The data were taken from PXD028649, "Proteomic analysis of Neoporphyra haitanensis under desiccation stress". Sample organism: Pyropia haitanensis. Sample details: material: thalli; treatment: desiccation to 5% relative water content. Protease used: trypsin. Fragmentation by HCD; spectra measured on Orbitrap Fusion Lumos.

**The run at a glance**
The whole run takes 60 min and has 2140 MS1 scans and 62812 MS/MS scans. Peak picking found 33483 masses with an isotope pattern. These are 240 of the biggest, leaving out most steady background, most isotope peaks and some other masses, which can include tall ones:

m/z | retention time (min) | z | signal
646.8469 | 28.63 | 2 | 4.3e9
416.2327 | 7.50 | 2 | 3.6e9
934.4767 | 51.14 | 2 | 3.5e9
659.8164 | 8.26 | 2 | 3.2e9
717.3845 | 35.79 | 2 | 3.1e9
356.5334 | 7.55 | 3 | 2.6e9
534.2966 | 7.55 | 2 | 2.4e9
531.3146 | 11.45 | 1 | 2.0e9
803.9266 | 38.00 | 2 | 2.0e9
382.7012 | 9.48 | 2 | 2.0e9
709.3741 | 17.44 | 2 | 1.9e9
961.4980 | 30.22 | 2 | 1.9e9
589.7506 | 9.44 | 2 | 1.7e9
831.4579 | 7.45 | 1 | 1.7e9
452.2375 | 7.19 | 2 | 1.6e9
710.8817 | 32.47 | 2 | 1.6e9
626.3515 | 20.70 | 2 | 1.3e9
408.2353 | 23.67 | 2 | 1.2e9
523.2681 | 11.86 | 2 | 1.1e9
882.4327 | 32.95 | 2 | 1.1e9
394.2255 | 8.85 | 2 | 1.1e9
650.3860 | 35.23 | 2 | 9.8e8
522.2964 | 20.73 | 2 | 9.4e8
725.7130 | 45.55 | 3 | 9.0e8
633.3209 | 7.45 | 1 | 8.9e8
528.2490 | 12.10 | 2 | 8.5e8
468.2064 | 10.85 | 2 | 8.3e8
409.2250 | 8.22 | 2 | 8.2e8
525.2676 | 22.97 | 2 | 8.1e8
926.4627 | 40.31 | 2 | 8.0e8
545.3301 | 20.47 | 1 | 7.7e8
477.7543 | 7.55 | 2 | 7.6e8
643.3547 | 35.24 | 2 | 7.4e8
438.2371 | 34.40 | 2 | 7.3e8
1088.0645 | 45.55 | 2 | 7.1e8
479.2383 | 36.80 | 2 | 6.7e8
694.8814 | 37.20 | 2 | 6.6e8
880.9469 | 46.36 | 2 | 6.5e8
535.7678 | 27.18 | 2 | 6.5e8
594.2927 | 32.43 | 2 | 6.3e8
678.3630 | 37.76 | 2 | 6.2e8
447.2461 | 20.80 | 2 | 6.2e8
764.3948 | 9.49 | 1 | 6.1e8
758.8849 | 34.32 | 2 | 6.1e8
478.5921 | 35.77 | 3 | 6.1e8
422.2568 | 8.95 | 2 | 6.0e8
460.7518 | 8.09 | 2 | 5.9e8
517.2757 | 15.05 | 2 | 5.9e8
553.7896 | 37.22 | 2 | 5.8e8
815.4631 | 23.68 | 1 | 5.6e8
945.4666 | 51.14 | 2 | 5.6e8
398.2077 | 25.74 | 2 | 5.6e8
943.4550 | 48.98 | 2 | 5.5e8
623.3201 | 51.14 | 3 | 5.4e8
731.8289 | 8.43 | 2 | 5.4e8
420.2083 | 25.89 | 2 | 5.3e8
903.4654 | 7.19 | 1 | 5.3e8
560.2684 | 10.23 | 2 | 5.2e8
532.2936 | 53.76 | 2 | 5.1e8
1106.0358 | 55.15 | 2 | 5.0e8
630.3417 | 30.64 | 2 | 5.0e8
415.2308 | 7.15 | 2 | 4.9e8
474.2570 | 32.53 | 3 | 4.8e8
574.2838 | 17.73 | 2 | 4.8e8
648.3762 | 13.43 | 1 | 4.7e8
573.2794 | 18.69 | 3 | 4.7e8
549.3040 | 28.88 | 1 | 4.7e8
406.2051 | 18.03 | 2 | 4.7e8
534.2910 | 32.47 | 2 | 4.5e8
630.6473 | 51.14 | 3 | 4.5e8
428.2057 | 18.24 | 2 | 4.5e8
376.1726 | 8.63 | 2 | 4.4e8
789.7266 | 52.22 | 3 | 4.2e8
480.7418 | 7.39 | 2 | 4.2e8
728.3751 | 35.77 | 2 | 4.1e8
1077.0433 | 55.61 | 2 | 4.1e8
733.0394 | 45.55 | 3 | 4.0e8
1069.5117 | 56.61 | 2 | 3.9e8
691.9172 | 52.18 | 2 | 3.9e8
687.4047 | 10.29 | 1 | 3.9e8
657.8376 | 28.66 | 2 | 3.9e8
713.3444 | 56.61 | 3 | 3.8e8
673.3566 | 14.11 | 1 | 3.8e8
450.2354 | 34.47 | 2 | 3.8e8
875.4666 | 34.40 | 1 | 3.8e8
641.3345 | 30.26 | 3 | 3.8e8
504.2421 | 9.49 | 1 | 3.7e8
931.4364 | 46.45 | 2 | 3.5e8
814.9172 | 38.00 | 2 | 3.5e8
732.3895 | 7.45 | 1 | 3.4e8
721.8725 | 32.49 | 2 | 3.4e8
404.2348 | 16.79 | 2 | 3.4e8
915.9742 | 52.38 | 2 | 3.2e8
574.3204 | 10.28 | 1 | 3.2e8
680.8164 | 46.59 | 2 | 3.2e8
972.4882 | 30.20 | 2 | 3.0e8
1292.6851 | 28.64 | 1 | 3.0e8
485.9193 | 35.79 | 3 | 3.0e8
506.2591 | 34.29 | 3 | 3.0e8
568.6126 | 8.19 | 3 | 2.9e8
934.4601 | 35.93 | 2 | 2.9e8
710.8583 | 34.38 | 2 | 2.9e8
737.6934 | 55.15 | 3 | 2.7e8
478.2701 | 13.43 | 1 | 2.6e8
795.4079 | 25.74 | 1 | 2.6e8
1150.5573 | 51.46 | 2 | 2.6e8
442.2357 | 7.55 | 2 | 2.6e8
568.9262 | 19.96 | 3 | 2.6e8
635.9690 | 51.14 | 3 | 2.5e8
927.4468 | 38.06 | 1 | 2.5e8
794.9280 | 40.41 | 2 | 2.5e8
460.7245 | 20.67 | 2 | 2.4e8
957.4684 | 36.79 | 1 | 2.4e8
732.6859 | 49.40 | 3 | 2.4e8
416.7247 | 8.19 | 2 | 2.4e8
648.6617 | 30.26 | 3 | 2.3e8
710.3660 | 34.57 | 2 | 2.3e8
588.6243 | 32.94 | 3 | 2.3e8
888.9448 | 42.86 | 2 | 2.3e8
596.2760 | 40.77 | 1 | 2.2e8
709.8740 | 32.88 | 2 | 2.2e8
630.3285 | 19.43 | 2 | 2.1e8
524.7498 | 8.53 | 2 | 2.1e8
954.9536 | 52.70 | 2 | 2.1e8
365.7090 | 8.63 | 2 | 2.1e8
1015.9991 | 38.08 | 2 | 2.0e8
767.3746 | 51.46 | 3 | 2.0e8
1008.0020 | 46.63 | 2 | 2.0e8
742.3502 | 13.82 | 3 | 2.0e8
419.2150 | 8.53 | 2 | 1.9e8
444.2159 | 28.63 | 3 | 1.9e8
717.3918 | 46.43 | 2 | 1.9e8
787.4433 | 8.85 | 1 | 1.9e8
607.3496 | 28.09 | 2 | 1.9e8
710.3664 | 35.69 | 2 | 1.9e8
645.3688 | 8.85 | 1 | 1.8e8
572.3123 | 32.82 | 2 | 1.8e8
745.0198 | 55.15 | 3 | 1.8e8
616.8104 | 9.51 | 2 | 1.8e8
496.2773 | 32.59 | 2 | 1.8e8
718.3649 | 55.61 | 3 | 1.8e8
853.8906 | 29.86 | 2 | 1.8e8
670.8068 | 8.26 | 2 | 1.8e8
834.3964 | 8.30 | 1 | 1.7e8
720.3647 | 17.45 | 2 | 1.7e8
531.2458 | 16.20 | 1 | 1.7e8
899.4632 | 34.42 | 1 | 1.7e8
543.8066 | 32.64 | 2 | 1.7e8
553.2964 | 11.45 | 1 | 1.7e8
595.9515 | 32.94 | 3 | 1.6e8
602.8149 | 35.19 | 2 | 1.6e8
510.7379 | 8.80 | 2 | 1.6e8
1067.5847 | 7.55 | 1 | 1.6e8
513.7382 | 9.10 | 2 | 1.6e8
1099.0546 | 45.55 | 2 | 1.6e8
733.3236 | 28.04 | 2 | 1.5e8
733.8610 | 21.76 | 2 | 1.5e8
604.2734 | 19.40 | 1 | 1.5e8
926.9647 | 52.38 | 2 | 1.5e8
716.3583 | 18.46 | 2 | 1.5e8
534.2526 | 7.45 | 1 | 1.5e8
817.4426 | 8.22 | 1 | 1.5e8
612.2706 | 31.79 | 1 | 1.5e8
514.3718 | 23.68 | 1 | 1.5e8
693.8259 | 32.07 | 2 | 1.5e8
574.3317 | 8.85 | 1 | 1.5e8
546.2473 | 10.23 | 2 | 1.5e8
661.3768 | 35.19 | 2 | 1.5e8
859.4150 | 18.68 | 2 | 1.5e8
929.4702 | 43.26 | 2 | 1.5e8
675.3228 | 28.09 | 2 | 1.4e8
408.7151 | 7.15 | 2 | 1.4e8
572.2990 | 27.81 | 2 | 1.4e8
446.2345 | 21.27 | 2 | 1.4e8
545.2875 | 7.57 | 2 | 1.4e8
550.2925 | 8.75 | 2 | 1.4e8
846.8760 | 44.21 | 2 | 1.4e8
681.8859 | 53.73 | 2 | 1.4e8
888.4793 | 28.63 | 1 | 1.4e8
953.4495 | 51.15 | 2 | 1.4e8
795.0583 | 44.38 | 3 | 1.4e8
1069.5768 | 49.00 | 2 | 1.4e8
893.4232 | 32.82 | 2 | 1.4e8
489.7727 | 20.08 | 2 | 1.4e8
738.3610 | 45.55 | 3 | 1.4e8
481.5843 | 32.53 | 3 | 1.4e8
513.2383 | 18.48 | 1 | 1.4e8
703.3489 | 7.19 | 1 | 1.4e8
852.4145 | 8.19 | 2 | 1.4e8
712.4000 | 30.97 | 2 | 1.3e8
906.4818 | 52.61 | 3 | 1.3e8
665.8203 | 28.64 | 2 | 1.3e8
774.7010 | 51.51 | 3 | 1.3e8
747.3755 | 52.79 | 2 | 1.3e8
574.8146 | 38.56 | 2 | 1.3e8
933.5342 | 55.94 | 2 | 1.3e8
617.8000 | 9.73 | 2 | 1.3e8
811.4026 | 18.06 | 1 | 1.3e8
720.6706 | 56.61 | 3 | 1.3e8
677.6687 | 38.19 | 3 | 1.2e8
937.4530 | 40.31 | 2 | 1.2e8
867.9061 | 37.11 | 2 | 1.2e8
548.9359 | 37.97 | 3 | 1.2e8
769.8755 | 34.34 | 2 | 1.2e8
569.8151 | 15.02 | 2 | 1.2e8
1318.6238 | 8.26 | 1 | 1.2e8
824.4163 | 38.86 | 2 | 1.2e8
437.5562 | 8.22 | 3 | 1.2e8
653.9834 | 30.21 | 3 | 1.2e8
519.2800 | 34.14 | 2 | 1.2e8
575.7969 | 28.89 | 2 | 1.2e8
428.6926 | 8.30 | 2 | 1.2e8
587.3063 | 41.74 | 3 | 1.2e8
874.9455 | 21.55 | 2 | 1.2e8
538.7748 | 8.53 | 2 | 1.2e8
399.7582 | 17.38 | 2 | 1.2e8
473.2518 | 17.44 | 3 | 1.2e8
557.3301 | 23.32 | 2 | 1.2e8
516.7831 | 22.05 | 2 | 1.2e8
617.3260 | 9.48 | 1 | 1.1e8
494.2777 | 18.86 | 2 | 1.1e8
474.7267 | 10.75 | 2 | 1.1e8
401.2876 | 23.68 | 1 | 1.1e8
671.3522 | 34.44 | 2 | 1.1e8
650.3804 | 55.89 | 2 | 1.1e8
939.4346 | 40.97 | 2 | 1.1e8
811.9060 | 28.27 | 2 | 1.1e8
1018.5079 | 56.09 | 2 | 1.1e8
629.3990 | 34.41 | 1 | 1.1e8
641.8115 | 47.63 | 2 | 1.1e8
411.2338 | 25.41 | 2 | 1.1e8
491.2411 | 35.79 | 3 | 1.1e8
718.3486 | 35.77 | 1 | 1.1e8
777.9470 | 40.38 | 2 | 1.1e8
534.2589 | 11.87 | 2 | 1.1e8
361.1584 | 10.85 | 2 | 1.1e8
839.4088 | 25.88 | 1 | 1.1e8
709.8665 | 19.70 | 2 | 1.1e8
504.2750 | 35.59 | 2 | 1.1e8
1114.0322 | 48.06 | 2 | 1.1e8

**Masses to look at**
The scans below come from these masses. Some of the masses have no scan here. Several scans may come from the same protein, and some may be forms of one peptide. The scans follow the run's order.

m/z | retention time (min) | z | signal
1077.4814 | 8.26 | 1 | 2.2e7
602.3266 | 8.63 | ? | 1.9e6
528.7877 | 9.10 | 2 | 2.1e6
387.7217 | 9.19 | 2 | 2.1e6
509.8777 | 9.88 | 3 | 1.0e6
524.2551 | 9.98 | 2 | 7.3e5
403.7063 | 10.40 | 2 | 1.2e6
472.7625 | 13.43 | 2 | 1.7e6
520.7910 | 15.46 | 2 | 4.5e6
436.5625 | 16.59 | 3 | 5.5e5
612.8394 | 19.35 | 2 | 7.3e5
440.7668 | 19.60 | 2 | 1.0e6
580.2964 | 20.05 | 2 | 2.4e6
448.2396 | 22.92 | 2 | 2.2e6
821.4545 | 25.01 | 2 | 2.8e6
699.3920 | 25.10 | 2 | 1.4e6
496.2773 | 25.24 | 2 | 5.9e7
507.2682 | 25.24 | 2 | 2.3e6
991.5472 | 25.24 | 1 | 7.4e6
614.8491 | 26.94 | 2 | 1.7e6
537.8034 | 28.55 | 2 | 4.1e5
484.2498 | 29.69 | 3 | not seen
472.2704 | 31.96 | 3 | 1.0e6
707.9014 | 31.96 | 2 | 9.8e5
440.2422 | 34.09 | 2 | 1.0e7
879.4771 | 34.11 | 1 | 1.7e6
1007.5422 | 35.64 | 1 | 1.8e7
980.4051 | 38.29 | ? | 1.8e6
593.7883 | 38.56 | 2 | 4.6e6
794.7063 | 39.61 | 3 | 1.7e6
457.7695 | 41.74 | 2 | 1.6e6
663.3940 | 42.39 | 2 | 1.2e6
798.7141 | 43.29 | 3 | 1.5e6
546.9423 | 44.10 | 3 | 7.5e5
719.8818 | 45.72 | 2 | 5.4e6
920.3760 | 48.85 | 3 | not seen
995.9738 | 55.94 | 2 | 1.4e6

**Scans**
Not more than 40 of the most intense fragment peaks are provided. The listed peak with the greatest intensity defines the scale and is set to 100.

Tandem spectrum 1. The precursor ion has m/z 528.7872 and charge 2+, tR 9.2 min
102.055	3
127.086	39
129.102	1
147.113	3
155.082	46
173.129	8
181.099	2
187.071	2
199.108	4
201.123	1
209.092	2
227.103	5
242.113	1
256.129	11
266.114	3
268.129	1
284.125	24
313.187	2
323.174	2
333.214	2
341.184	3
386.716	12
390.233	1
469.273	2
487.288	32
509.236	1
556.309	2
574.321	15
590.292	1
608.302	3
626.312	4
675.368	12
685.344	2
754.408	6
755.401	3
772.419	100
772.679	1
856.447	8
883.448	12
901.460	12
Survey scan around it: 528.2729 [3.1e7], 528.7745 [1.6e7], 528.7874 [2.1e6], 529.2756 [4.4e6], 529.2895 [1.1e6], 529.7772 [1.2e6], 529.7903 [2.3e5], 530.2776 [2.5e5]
Peak annotations: 102.055 -> Imm-E; 129.102 -> y1-H2O; 147.113 -> y1; 173.129 -> a2; 201.123 -> b2; 685.344 -> b7; 856.447 -> y8
Peptide: TVGAQEVQPK
Certainty: 90%
Competing matches: none

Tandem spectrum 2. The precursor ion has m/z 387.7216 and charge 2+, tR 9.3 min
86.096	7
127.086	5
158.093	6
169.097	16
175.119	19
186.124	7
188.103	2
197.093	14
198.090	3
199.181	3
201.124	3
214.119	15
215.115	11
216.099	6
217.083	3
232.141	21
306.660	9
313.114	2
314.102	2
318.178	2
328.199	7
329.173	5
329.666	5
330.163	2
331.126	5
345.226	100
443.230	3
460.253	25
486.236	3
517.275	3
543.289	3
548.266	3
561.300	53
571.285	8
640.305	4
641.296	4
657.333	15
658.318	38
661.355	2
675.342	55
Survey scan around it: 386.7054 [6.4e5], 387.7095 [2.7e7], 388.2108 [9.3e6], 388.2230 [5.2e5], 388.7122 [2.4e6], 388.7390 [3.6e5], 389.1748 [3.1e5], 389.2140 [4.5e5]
Peak annotations: 86.096 -> Imm-L/I; 186.124 -> y2-H2O; 199.181 -> a2; 318.178 -> y4; 548.266 -> y6; 661.355 -> y7
Peptide: LLETGGGK
Certainty: 55%
Competing matches: none

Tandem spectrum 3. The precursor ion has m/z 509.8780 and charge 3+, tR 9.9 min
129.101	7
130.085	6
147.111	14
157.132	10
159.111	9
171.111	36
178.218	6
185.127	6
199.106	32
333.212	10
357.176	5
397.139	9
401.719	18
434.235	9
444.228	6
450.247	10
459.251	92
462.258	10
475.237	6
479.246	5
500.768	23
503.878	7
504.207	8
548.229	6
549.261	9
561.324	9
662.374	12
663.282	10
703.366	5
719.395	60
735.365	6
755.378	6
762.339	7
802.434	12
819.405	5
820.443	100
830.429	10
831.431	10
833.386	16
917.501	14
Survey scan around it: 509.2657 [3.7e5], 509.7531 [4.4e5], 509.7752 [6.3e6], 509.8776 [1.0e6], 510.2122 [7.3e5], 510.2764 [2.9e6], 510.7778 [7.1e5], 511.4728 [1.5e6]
Peak annotations: 397.139 -> b7^2; 434.235 -> y4; 503.878 -> prec-H2O^3; 504.207 -> prec-NH3^3; 549.261 -> y5; 735.365 -> y7
Peptide: NVMHASDSVDSATR, carrying a calcium ion in place of two protons (+37.947 Da) at an undetermined site
Certainty: 40%
Competing matches: none

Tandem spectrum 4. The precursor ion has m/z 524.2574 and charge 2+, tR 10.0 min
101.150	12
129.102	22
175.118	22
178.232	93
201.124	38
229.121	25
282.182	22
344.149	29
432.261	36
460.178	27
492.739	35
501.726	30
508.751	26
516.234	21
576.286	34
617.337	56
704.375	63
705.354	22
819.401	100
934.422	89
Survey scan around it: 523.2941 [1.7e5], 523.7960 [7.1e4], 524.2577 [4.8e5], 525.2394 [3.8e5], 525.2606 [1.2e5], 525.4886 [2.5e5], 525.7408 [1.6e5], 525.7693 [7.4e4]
Peak annotations: 175.118 -> y1; 201.124 -> a2; 229.121 -> b2; 344.149 -> b3; 432.261 -> y4; 617.337 -> y6; 704.375 -> y7; 819.401 -> y8; 934.422 -> y9
Peptide: LDDSGQSIGR
Certainty: 98%
Competing matches: none

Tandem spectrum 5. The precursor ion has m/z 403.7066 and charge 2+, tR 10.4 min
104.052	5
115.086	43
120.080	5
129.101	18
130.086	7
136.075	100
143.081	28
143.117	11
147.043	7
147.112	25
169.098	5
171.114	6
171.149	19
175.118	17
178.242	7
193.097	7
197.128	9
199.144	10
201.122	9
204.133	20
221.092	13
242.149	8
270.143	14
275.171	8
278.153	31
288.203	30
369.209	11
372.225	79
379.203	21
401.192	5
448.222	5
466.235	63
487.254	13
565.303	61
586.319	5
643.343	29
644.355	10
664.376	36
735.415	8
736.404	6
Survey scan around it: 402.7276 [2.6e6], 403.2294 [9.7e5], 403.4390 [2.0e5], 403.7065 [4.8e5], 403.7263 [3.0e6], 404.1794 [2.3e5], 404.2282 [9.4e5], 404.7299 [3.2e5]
Peak annotations: 129.101 -> y1-H2O; 130.086 -> y1-NH3; 136.075 -> Imm-Y; 147.112 -> y1; 193.097 -> a2; 204.133 -> y2; 221.092 -> b2; 275.171 -> y3; 372.225 -> y4; 487.254 -> y5; 586.319 -> y6; 643.343 -> y7
Peptide: YGVDPAGK
Certainty: 99%
Competing matches: none

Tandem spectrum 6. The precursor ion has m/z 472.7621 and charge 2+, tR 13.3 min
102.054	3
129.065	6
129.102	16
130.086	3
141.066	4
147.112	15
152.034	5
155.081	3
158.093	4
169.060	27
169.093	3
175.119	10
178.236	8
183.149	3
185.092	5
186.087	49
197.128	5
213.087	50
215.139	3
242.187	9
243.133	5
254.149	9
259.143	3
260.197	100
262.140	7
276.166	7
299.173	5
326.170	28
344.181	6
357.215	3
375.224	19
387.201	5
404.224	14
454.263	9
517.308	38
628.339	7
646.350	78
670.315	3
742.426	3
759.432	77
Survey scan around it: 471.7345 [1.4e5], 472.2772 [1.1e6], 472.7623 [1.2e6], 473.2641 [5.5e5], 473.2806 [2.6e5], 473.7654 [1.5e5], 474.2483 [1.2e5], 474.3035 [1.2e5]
Peak annotations: 102.054 -> Imm-E; 158.093 -> a2; 169.060 -> b2-NH3; 175.119 -> y1; 186.087 -> b2; 215.139 -> internal-IE-CO; 243.133 -> internal-IE; 259.143 -> y2-NH3; 276.166 -> y2; 299.173 -> b3; 387.201 -> y3-NH3; 404.224 -> y3; 517.308 -> y4; 628.339 -> y5-H2O; 646.350 -> y5; 759.432 -> y6
Peptide: GQIEIQTR
Certainty: 99%
Competing matches: none

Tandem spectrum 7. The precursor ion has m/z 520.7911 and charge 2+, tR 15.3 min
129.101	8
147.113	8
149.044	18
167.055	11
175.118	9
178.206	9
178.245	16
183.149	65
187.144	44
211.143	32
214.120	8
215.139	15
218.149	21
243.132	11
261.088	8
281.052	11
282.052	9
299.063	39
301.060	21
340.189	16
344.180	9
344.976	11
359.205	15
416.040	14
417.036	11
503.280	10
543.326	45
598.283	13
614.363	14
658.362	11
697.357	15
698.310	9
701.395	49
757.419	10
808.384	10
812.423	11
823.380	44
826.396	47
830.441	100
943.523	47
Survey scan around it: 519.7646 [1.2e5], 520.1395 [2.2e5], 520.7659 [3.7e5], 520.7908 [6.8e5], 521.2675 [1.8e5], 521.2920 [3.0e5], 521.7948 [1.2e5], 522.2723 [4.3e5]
Peak annotations: 175.118 -> y1; 183.149 -> a2; 187.144 -> internal-TI-CO; 211.143 -> b2; 215.139 -> internal-TI; 243.132 -> internal-LE; 340.189 -> b3; 543.326 -> y5; 614.363 -> y6; 701.395 -> y7; 812.423 -> y8-H2O; 830.441 -> y8; 943.523 -> y9
Peptide: PLESAPGTIR
Certainty: 99%
Competing matches: none

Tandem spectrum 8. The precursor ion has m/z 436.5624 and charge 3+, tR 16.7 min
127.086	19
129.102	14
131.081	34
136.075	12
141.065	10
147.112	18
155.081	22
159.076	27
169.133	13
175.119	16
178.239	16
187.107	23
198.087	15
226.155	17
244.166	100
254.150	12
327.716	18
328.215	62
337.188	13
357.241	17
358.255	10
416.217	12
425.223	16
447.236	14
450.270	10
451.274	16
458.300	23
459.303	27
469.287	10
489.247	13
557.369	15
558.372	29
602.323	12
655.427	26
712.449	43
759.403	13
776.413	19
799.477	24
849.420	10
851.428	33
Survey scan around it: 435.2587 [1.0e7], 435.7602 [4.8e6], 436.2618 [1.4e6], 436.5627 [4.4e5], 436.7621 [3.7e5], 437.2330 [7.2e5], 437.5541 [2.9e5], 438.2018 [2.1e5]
Peak annotations: 175.119 -> y1; 187.107 -> a2; 447.236 -> y7^2
Peptide: DVLSPENHQLR
Certainty: 45%
Competing matches: none

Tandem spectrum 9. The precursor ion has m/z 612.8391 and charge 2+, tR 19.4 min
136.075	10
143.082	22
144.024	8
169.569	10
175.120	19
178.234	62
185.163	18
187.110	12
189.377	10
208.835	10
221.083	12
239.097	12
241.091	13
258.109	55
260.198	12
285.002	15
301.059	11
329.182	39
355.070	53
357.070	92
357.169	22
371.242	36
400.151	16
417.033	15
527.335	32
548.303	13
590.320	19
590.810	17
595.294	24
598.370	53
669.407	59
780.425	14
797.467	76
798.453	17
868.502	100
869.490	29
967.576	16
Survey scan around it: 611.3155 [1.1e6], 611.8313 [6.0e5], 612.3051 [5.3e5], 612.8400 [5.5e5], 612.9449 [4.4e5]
Peak annotations: 143.082 -> b2; 175.120 -> y1; 258.109 -> b3; 371.242 -> y3; 527.335 -> y5; 598.370 -> y6; 669.407 -> y7; 797.467 -> y8; 868.502 -> y9; 967.576 -> y10
Peptide: AADVAQAAGVPVR
Certainty: 99%
Competing matches: none

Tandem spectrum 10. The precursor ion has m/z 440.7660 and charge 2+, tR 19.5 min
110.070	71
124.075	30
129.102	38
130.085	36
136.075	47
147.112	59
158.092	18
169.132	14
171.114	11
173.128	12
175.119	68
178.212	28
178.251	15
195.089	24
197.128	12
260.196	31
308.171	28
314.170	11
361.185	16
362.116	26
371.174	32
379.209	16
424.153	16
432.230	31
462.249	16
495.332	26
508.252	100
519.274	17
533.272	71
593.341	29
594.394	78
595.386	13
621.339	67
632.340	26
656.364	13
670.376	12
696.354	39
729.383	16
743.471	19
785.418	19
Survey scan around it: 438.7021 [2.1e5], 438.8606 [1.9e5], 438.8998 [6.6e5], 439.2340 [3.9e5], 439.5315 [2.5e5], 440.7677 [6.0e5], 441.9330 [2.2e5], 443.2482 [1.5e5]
Peak annotations: 110.070 -> Imm-H; 129.102 -> y1-H2O; 130.085 -> y1-NH3; 147.112 -> y1; 195.089 -> b2; 260.196 -> y2; 308.171 -> b3; 314.170 -> internal-IAE; 379.209 -> b4; 508.252 -> b5; 593.341 -> a6; 621.339 -> b6; 743.471 -> y7
Peptide: HGIAEIIK
Certainty: 99%
Competing matches: none

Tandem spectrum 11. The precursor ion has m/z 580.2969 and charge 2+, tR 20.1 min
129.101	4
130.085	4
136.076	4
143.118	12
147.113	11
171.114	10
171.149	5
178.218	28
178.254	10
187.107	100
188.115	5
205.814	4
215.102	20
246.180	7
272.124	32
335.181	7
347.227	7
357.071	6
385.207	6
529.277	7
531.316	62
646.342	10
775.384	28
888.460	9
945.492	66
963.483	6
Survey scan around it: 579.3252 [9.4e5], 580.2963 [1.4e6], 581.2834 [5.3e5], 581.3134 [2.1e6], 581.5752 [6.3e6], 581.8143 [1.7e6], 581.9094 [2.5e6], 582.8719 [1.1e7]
Peak annotations: 129.101 -> y1-H2O; 130.085 -> y1-NH3; 143.118 -> internal-GL-CO; 147.113 -> y1; 171.114 -> internal-GL; 187.107 -> a2; 215.102 -> b2; 246.180 -> y2; 272.124 -> b3; 347.227 -> y3; 385.207 -> b4; 531.316 -> y5; 646.342 -> y6; 775.384 -> y7; 888.460 -> y8; 945.492 -> y9
Peptide: DVGLEDPSTVK
Certainty: 99%
Competing matches: none

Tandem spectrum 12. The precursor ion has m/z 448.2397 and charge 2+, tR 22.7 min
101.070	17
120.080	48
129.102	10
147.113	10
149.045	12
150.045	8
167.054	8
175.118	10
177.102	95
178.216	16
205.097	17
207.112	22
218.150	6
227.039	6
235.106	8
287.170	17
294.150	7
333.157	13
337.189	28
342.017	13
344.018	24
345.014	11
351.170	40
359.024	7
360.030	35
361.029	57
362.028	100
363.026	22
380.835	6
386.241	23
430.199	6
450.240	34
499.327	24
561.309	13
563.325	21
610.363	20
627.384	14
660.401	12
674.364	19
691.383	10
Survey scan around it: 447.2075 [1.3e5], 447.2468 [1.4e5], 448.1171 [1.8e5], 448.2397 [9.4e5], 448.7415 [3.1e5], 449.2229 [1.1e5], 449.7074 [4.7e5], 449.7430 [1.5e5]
Peak annotations: 101.070 -> Imm-Q; 120.080 -> Imm-F; 129.102 -> y1-H2O; 147.113 -> y1; 177.102 -> a2; 205.097 -> b2; 287.170 -> y3-CH4SO; 294.150 -> y2; 333.157 -> b3; 351.170 -> y3; 386.241 -> y4-CH4SO; 450.240 -> y4; 499.327 -> y5-CH4SO; 563.325 -> y5; 627.384 -> y6-CH4SO; 674.364 -> y6-NH3; 691.383 -> y6
Peptide: GFQIVGM(ox)K
Certainty: 99%
Competing matches: none

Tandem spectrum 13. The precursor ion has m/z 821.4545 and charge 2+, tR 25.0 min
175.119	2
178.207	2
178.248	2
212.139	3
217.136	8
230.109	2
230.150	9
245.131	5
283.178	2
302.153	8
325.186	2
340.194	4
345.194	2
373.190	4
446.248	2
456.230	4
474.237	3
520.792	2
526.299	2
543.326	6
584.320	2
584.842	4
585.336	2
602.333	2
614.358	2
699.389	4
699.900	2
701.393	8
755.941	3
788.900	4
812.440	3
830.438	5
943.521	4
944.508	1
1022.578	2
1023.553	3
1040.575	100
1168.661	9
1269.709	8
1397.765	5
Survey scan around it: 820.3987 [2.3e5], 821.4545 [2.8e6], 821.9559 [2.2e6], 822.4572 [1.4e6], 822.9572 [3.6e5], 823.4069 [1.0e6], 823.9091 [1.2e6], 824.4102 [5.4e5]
Relative to scan 7, this peptide measures about 601.33 Da heavier. Shared peaks include that scan's y1, y5, y6, y7, y8 and y9.
Peak annotations: 175.119 -> y1; 212.139 -> internal-TK-H2O; 217.136 -> a2; 230.150 -> internal-TK; 245.131 -> b2; 302.153 -> b3; 345.194 -> a4; 373.190 -> b4; 456.230 -> b5-H2O; 474.237 -> b5; 520.792 -> y10^2; 526.299 -> y5-NH3; 543.326 -> y5; 584.320 -> b6-H2O; 584.842 -> y11^2; 602.333 -> b6; 614.358 -> y6; 699.389 -> b7; 701.393 -> y7; 755.941 -> y15^2; 812.440 -> prec-H2O^2; 830.438 -> y8; 943.521 -> y9; 1022.578 -> y10-H2O; 1023.553 -> y10-NH3; 1040.575 -> y10; 1168.661 -> y11; 1269.709 -> y12; 1397.765 -> y14
Peptide: MLGATKPLESAPGTIR
Certainty: 99%
Competing matches: none

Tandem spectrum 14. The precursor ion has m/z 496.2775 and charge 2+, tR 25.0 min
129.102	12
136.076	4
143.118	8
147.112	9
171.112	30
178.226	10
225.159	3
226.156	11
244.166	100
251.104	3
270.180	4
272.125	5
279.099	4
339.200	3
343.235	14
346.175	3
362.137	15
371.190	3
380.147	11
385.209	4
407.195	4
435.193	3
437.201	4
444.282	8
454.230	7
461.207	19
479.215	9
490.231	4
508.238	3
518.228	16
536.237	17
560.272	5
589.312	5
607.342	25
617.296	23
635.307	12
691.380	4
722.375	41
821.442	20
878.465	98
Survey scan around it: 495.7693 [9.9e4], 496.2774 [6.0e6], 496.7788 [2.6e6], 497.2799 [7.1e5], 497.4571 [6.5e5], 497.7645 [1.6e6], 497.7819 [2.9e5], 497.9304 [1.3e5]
Peak annotations: 129.102 -> y1-H2O; 136.076 -> Imm-Y; 143.118 -> a2; 147.112 -> y1; 171.112 -> b2; 226.156 -> y2-H2O; 244.166 -> y2; 251.104 -> internal-DY-CO; 270.180 -> b3; 272.125 -> internal-GVD; 279.099 -> internal-DY; 343.235 -> y3; 362.137 -> internal-DYT-H2O; 380.147 -> internal-DYT; 385.209 -> b4; 444.282 -> y4; 479.215 -> internal-VDYT; 607.342 -> y5; 722.375 -> y6; 821.442 -> y7; 878.465 -> y8
Peptide: IGVDYTVPK
Certainty: 99%
Competing matches: none

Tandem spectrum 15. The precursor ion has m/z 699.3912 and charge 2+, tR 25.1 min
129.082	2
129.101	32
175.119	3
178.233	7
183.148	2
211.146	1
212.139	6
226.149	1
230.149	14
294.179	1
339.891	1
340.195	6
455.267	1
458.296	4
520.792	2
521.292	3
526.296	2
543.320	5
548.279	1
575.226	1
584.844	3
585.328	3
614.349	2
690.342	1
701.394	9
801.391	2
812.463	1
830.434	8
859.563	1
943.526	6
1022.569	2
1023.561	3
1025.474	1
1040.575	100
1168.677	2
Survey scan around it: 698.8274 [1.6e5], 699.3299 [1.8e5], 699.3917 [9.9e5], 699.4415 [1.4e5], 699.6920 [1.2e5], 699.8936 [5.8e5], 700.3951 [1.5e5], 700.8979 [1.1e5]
Against scan 13, the neutral mass is about 244.13 Da lighter. The peaks in common include scan 13's y5, y7, y8, y9, y10, y10^2, y11 and y11^2. Shifted by that mass: scan 13's b7 to 455.267 (b5 here).
Peak annotations: 175.119 -> y1; 183.148 -> internal-PL-CO; 211.146 -> internal-PL; 212.139 -> internal-TK-H2O; 230.149 -> internal-TK; 340.195 -> b4-H2O; 455.267 -> b5; 520.792 -> y10^2; 526.296 -> y5-NH3; 543.320 -> y5; 584.844 -> y11^2; 701.394 -> y7; 830.434 -> y8; 943.526 -> y9; 1022.569 -> y10-H2O; 1023.561 -> y10-NH3; 1040.575 -> y10; 1168.677 -> y11
Peptide: GATKPLESAPGTIR
Certainty: 99%
Competing matches: none

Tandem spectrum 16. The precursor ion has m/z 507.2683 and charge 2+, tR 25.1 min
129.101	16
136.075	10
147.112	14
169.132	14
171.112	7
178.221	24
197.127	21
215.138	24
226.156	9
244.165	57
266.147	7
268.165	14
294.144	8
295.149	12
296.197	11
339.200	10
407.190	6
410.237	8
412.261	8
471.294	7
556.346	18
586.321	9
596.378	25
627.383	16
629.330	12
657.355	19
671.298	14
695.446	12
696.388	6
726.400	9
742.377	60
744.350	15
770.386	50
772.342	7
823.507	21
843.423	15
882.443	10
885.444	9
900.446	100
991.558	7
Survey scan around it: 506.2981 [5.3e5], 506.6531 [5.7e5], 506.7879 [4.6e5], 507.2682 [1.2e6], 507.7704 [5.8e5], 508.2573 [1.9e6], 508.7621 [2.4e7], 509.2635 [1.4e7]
Compared with scan 14, this peptide measures about 21.98 Da heavier. Shared peaks include scan 14's b2, y1 and y2. Moved by the same mass: scan 14's b4 to 407.190, y6 to 744.350, y7 to 843.423, y8 to 900.446.
Peak annotations: 129.101 -> y1-H2O; 136.075 -> Imm-Y; 147.112 -> y1; 171.112 -> b2; 226.156 -> y2-H2O; 244.165 -> y2; 407.190 -> b4; 671.298 -> b6; 744.350 -> y6; 843.423 -> y7; 882.443 -> y8-H2O; 900.446 -> y8
Peptide: IGVDYTVPK + a sodium ion in place of a proton (+21.982 Da) (site open)
Certainty: 90%
Competing matches: none

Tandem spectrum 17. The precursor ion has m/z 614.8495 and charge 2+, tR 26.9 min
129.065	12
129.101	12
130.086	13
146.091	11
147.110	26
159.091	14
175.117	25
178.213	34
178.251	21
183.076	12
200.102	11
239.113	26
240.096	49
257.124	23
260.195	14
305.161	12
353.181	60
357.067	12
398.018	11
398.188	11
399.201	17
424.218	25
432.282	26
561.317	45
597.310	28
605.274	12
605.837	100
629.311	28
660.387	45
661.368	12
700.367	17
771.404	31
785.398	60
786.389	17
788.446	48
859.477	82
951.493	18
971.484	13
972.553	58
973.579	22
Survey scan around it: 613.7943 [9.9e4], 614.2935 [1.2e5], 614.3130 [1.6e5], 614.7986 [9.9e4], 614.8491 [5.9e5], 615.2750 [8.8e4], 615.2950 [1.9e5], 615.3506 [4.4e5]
Peak annotations: 129.101 -> y1-H2O; 130.086 -> y1-NH3; 147.110 -> y1; 200.102 -> internal-AQ; 239.113 -> b2-H2O; 240.096 -> b2-NH3; 257.124 -> b2; 260.195 -> y2; 353.181 -> b3-NH3; 424.218 -> b4-NH3; 432.282 -> y4; 561.317 -> y5; 605.837 -> prec-H2O^2; 660.387 -> y6; 771.404 -> y7-NH3; 788.446 -> y7; 859.477 -> y8; 951.493 -> b9-H2O; 972.553 -> y9
Peptide: QQLAQVEATLK
Certainty: 99%
Competing matches: none

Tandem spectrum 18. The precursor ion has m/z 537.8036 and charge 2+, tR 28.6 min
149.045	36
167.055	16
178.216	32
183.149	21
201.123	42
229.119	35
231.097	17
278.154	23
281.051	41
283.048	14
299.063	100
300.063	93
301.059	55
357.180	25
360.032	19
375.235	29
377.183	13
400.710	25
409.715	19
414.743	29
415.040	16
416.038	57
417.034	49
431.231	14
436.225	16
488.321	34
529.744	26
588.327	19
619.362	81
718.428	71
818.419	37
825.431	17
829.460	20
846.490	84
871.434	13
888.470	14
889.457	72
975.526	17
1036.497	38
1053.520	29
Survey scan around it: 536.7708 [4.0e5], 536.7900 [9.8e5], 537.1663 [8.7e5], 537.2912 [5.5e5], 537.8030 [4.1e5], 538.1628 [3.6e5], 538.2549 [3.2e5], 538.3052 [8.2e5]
Peak annotations: 201.123 -> a2; 229.119 -> b2; 357.180 -> b3; 375.235 -> y3; 414.743 -> y7-H2O^2; 488.321 -> y4; 619.362 -> y5; 718.428 -> y6; 829.460 -> y7-NH3; 846.490 -> y7; 975.526 -> y8
Peptide: VEQVMLTVR
Certainty: 99%
Competing matches: none

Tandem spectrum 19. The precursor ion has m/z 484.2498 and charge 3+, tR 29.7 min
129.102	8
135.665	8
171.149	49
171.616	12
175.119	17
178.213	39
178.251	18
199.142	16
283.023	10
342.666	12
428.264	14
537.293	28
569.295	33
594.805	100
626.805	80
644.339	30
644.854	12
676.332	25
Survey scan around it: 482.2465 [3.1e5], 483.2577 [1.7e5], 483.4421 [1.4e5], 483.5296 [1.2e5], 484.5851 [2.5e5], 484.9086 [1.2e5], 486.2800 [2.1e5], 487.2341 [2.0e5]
Peak annotations: 171.149 -> a2; 175.119 -> y1; 199.142 -> b2; 537.293 -> b5-H2O; 569.295 -> y9^2; 626.805 -> y10^2; 676.332 -> y11^2
Peptide: VVDQLIADVRER and a calcium ion in place of two protons (+37.947 Da), position not fixed by the fragments
Certainty: 40%
Competing matches: none

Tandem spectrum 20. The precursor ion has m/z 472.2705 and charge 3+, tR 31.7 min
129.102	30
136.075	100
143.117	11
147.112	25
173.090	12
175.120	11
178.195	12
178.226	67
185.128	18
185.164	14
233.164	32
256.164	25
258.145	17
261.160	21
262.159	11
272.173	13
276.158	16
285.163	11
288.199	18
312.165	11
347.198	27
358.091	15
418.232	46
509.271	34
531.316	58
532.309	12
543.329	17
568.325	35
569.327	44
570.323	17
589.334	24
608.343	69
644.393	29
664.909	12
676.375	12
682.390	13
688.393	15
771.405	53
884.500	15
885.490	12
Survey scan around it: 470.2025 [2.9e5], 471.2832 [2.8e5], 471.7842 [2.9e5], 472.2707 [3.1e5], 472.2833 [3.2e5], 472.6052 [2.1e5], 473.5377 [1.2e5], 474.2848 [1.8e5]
Peak annotations: 129.102 -> y1-H2O; 136.075 -> Imm-Y; 147.112 -> y1; 185.128 -> internal-LA; 256.164 -> internal-LAA; 258.145 -> y2-H2O; 276.158 -> y2; 347.198 -> y3; 418.232 -> y4; 509.271 -> b5; 531.316 -> y5; 570.323 -> b11^2; 608.343 -> b6; 644.393 -> y6; 771.405 -> b7; 884.500 -> b8
Peptide: KPAPDVYLLAAEK
Certainty: 99%
Competing matches: none

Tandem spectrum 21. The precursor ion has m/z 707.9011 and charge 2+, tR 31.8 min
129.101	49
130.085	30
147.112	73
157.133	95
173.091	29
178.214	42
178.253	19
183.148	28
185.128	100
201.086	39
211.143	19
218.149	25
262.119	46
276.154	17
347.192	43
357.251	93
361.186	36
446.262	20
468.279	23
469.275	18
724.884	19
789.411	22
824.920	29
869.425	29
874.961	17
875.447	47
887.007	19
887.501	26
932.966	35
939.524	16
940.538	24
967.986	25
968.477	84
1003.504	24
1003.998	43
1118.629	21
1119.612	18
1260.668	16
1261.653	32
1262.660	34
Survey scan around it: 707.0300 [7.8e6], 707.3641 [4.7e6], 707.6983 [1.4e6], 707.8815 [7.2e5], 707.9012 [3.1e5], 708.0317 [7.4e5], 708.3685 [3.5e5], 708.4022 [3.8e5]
Same neutral mass as scan 20, at another charge and at about the same time. The peaks in common include that scan's y1, y2 and y3.
Peak annotations: 129.101 -> y1-H2O; 130.085 -> y1-NH3; 147.112 -> y1; 276.154 -> y2; 347.192 -> y3; 1118.629 -> y10
Peptide: KPAPDVYLLAAEK
Certainty: 90%
Competing matches: none

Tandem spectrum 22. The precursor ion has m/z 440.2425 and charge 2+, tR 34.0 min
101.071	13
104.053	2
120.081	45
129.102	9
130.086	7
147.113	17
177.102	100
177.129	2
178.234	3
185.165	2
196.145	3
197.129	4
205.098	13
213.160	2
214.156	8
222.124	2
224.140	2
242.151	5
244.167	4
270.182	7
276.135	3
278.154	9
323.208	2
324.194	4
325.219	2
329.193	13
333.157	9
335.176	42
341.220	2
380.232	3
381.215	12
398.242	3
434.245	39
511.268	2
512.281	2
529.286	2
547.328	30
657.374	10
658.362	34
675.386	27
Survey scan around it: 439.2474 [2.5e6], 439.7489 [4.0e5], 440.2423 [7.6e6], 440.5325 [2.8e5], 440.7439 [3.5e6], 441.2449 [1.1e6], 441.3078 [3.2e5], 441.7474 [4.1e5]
Against scan 12, the neutral mass is about 15.99 Da lighter. Shared peaks include scan 12's b2, b3 and y1. Shifted by that mass: that scan's y2 to 278.154, y3 to 335.176, y4 to 434.245, y5 to 547.328, y6 to 675.386.
Peak annotations: 101.071 -> Imm-Q; 104.053 -> Imm-M; 120.081 -> Imm-F; 129.102 -> y1-H2O; 130.086 -> y1-NH3; 147.113 -> y1; 177.102 -> a2; 185.165 -> internal-IV-CO; 205.098 -> b2; 213.160 -> internal-IV; 214.156 -> internal-QI-CO; 242.151 -> internal-QI; 270.182 -> internal-IVG; 276.135 -> internal-FQ; 278.154 -> y2; 333.157 -> b3; 335.176 -> y3; 341.220 -> internal-QIV; 398.242 -> internal-QIVG; 434.245 -> y4; 547.328 -> y5; 658.362 -> y6-NH3; 675.386 -> y6
Peptide: GFQIVGMK
Certainty: 99%
Competing matches: none

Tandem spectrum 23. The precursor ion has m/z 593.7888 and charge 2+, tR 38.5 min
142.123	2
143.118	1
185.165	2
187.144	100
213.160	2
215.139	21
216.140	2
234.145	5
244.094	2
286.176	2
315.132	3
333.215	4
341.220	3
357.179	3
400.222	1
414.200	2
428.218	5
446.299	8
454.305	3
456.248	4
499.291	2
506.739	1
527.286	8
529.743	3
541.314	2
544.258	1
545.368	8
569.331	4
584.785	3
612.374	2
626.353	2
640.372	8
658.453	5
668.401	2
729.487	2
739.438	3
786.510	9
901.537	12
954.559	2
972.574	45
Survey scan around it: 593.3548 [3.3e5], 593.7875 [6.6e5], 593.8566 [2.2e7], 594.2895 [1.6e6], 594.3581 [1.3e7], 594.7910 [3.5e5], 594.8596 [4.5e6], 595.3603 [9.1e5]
Peak annotations: no assignments
Peptide: unassigned

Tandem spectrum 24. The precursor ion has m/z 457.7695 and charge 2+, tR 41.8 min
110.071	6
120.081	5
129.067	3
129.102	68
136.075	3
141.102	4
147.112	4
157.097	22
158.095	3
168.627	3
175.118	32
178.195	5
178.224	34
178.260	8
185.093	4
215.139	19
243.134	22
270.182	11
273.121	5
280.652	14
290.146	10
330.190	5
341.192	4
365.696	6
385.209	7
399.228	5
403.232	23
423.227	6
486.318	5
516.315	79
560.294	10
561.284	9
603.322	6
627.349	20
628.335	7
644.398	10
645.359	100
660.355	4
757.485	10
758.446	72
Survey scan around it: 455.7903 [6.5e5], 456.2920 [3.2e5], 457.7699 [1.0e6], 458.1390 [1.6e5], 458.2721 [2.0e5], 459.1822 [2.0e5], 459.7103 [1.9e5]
Peak annotations: 129.102 -> a2; 157.097 -> b2; 158.095 -> y1-NH3; 175.118 -> y1; 215.139 -> internal-IE-CO; 243.134 -> internal-IE; 270.182 -> b3; 273.121 -> y2-NH3; 290.146 -> y2; 399.228 -> b4; 403.232 -> y3; 516.315 -> y4; 627.349 -> y5-H2O; 628.335 -> y5-NH3; 645.359 -> y5; 758.446 -> y6
Peptide: GVIELLDR
Certainty: 99%
Competing matches: none

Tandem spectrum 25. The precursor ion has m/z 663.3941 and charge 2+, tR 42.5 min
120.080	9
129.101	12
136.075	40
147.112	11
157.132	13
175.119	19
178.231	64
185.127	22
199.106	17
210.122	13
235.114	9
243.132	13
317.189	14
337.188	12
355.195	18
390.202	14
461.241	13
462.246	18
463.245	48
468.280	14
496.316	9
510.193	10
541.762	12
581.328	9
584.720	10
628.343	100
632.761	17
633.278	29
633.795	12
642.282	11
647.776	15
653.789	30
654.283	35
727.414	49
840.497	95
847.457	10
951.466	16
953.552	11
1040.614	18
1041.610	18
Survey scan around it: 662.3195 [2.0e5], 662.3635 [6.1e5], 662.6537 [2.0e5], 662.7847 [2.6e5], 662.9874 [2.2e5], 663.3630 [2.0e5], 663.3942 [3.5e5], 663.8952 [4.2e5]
Peak annotations: 157.132 -> a2; 175.119 -> y1; 185.127 -> b2; 317.189 -> y3; 355.195 -> b4-H2O; 468.280 -> b5-H2O; 628.343 -> y6; 727.414 -> y7; 840.497 -> y8; 1040.614 -> y10; 1041.610 -> y10+i
Peptide: LATSILVPVDAAR
Certainty: 99%
Competing matches: none

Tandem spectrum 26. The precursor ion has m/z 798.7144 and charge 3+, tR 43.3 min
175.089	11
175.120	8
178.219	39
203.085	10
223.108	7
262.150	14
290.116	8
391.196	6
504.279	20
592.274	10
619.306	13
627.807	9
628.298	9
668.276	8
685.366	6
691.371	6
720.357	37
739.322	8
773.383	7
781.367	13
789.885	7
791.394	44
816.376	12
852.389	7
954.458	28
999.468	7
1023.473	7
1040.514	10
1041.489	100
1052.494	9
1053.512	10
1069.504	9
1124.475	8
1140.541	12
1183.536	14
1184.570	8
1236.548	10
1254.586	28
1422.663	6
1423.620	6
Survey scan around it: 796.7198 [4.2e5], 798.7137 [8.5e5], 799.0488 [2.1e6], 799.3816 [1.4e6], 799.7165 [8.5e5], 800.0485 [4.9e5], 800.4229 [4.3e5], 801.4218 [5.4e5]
Peak annotations: 175.089 -> a2; 175.120 -> y1; 203.085 -> b2; 262.150 -> y2; 290.116 -> b3; 391.196 -> y3; 504.279 -> y4; 592.274 -> b11^2; 619.306 -> y5; 720.357 -> y6; 773.383 -> y7-H2O; 791.394 -> y7; 954.458 -> y8; 1023.473 -> y9-H2O; 1041.489 -> y9; 1069.504 -> b10; 1140.541 -> y10; 1183.536 -> b11; 1254.586 -> b12; 1422.663 -> b14-H2O
Peptide: MASLLSEHD(me)ANAVSYATDLESR
Certainty: 60%
Competing matches: MASLLSE(me)HDANAVSYATDLESR (confidence 25%)

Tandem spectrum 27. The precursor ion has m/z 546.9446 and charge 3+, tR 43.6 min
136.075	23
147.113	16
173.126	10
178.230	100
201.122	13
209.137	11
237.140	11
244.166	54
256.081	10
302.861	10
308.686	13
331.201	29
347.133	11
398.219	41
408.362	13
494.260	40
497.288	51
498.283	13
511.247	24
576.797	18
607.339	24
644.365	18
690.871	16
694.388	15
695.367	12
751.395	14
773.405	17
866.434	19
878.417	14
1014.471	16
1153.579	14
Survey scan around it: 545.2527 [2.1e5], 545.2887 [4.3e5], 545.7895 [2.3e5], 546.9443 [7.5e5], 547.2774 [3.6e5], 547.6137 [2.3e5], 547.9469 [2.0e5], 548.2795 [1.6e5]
Peak annotations: 136.075 -> Imm-Y; 147.113 -> y1; 201.122 -> internal-SL; 244.166 -> y2; 331.201 -> y3; 398.219 -> b3; 494.260 -> y4; 497.288 -> b4; 607.339 -> y5; 644.365 -> b5; 694.388 -> y6; 751.395 -> y7; 773.405 -> b6; 866.434 -> y8; 1014.471 -> b9-H2O
Peptide: FLHVFEN(deam)GSLYSPK
Certainty: 90%
Competing matches: none

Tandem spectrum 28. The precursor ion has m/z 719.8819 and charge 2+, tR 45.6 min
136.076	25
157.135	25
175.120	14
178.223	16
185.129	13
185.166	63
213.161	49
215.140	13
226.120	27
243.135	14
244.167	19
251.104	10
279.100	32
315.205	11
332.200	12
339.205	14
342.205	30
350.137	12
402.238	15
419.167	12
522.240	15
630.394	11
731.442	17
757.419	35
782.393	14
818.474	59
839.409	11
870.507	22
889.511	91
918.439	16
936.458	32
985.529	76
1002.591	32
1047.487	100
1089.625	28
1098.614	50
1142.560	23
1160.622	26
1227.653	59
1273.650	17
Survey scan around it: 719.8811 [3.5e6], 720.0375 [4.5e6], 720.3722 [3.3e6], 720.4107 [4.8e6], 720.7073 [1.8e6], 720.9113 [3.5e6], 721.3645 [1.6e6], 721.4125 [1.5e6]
Peak annotations: 136.076 -> Imm-Y; 175.120 -> y1; 251.104 -> a2; 279.100 -> b2; 350.137 -> b3; 630.394 -> y5; 731.442 -> y6; 818.474 -> y7; 889.511 -> y8; 1002.591 -> y9; 1089.625 -> y10
Peptide: YDASLASTLQTLR
Certainty: 99%
Competing matches: none

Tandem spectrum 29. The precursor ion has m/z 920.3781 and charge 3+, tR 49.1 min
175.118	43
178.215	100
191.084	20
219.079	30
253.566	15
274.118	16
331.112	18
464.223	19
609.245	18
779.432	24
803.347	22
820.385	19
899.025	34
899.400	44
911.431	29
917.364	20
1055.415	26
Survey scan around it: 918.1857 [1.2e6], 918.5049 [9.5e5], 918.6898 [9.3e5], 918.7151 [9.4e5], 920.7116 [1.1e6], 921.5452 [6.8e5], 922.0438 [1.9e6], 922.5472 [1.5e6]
Peak annotations: no assignments
Peptide: no reliable match

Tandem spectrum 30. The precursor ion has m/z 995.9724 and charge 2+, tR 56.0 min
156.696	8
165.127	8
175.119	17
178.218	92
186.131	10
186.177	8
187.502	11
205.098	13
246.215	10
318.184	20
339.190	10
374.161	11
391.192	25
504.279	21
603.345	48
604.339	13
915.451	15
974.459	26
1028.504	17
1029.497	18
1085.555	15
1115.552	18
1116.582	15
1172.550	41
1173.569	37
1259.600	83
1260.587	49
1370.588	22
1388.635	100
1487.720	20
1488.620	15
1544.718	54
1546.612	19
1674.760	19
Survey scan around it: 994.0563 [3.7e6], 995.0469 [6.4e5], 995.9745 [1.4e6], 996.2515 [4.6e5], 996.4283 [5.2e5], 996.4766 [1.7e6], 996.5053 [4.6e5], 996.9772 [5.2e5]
Peak annotations: 175.119 -> y1; 205.098 -> b2; 318.184 -> b3; 374.161 -> y3-NH3; 391.192 -> y3; 504.279 -> y4; 603.345 -> y5; 1028.504 -> y8; 1115.552 -> y9; 1172.550 -> y10; 1259.600 -> y11; 1370.588 -> b13-H2O; 1388.635 -> y12; 1487.720 -> y13; 1544.718 -> y14
Peptide: FGIEGVESGSYFDVLSER
Certainty: 99%
Competing matches: none

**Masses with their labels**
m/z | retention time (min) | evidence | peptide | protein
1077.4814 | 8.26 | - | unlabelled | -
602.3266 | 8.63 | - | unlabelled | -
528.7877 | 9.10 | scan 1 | TVGAQEVQPK | 3-dehydroquinate synthase/O-methyltransferase fusion protein (A0A0U4DL15)
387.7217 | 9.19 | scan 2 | LLETGGGK (uncertain) | Uncharacterized protein (A0ACC3BPN9), if the peptide is right
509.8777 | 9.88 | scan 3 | NVMHASDSVDSATR plus a calcium ion in place of two protons (+37.947 Da), site not determined (only a guess) | Uncharacterized protein (A0ACC3CK54), if the peptide is right
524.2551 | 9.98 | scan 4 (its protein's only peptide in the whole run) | LDDSGQSIGR | Uncharacterized protein (A0ACC3C7R7) (rests on one peptide)
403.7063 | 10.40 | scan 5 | YGVDPAGK | Uncharacterized protein (A0ACC3BRA3)
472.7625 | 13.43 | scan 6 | GQIEIQTR | Uncharacterized protein (A0ACC3BL26)
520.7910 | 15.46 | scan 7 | PLESAPGTIR | Uncharacterized protein (A0ACC3CK54)
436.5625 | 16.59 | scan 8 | DVLSPENHQLR (only a guess) | 3-dehydroquinate synthase/O-methyltransferase fusion protein (A0A0U4DL15), if the peptide is right
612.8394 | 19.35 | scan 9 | AADVAQAAGVPVR | Uncharacterized protein (A0ACC3C2W4)
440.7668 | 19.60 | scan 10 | HGIAEIIK | 3-dehydroquinate synthase/O-methyltransferase fusion protein (A0A0U4DL15)
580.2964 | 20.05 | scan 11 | DVGLEDPSTVK | 3-dehydroquinate synthase/O-methyltransferase fusion protein (A0A0U4DL15)
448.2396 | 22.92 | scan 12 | GFQIVGM(ox)K | Uncharacterized protein (A0ACC3CK54)
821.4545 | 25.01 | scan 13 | MLGATKPLESAPGTIR | Uncharacterized protein (A0ACC3CK54)
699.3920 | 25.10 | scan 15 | GATKPLESAPGTIR | Uncharacterized protein (A0ACC3CK54)
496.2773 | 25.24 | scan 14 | IGVDYTVPK | Uncharacterized protein (A0ACC3C6E2)
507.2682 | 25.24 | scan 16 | IGVDYTVPK, carrying a sodium ion in place of a proton (+21.982 Da) at an undetermined site | Uncharacterized protein (A0ACC3C6E2)
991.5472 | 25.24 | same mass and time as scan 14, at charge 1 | IGVDYTVPK | Uncharacterized protein (A0ACC3C6E2)
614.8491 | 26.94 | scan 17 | QQLAQVEATLK | Uncharacterized protein (A0ACC3BKS4)
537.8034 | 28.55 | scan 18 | VEQVMLTVR | 3-dehydroquinate synthase/O-methyltransferase fusion protein (A0A0U4DL15)
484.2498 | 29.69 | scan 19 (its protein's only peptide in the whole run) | VVDQLIADVRER and a calcium ion in place of two protons (+37.947 Da), position not fixed by the fragments (only a guess) | Uncharacterized protein (A0ACC3BQY4), if the peptide is right (rests on one peptide)
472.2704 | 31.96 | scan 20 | KPAPDVYLLAAEK | Uncharacterized protein (A0ACC3BPN9)
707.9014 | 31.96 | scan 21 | KPAPDVYLLAAEK | Uncharacterized protein (A0ACC3BPN9)
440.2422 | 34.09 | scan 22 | GFQIVGMK | Uncharacterized protein (A0ACC3CK54)
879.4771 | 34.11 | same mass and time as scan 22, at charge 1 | GFQIVGMK | Uncharacterized protein (A0ACC3CK54)
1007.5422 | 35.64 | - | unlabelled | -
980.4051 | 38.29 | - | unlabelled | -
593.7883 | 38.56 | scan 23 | unlabelled | -
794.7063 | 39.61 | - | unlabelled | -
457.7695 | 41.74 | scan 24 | GVIELLDR | Uncharacterized protein (A0ACC3BRA3)
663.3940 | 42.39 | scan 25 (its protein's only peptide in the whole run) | LATSILVPVDAAR | Uncharacterized protein (A0ACC3BVA6) (rests on one peptide)
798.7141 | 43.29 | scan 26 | MASLLSEHD(me)ANAVSYATDLESR (site uncertain) | Uncharacterized protein (A0ACC3BKS4)
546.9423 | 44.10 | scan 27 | FLHVFEN(deam)GSLYSPK | Uncharacterized protein (A0ACC3BL26)
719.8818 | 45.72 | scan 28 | YDASLASTLQTLR | Uncharacterized protein (A0ACC3BKS4)
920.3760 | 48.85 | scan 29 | unlabelled | -
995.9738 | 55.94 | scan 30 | FGIEGVESGSYFDVLSER | 3-dehydroquinate synthase/O-methyltransferase fusion protein (A0A0U4DL15)

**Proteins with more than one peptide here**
- Scans 1, 10, 11, 18 and 30: 5 peptides of 3-dehydroquinate synthase/O-methyltransferase fusion protein (A0A0U4DL15, Pyropia haitanensis). These scans cover residues 8-17, 369-376, 401-418, 578-588 and 865-873 of its 882 residues. Scan 8 may belong here too.
- Scans 5 and 24: 2 peptides of Uncharacterized protein (I4F81_002518, A0ACC3BRA3, Pyropia yezoensis). These scans cover residues 153-168 of its 300 residues.
- Scans 6 and 27: 2 peptides of Uncharacterized protein (I4F81_001119, A0ACC3BL26, Pyropia yezoensis). These scans cover residues 147-154 and 186-199 of its 315 residues.
- Scans 7, 12, 13, 15 and 22: 4 peptides of Uncharacterized protein (I4F81_012741, A0ACC3CK54, Pyropia yezoensis). These scans cover residues 31-38 and 89-104 of its 151 residues. Scan 3 may belong here too.
- Scans 17, 26 and 28: 3 peptides of Uncharacterized protein (I4F81_001126, A0ACC3BKS4, Pyropia yezoensis). These scans cover residues 271-281, 427-439 and 463-484 of its 590 residues.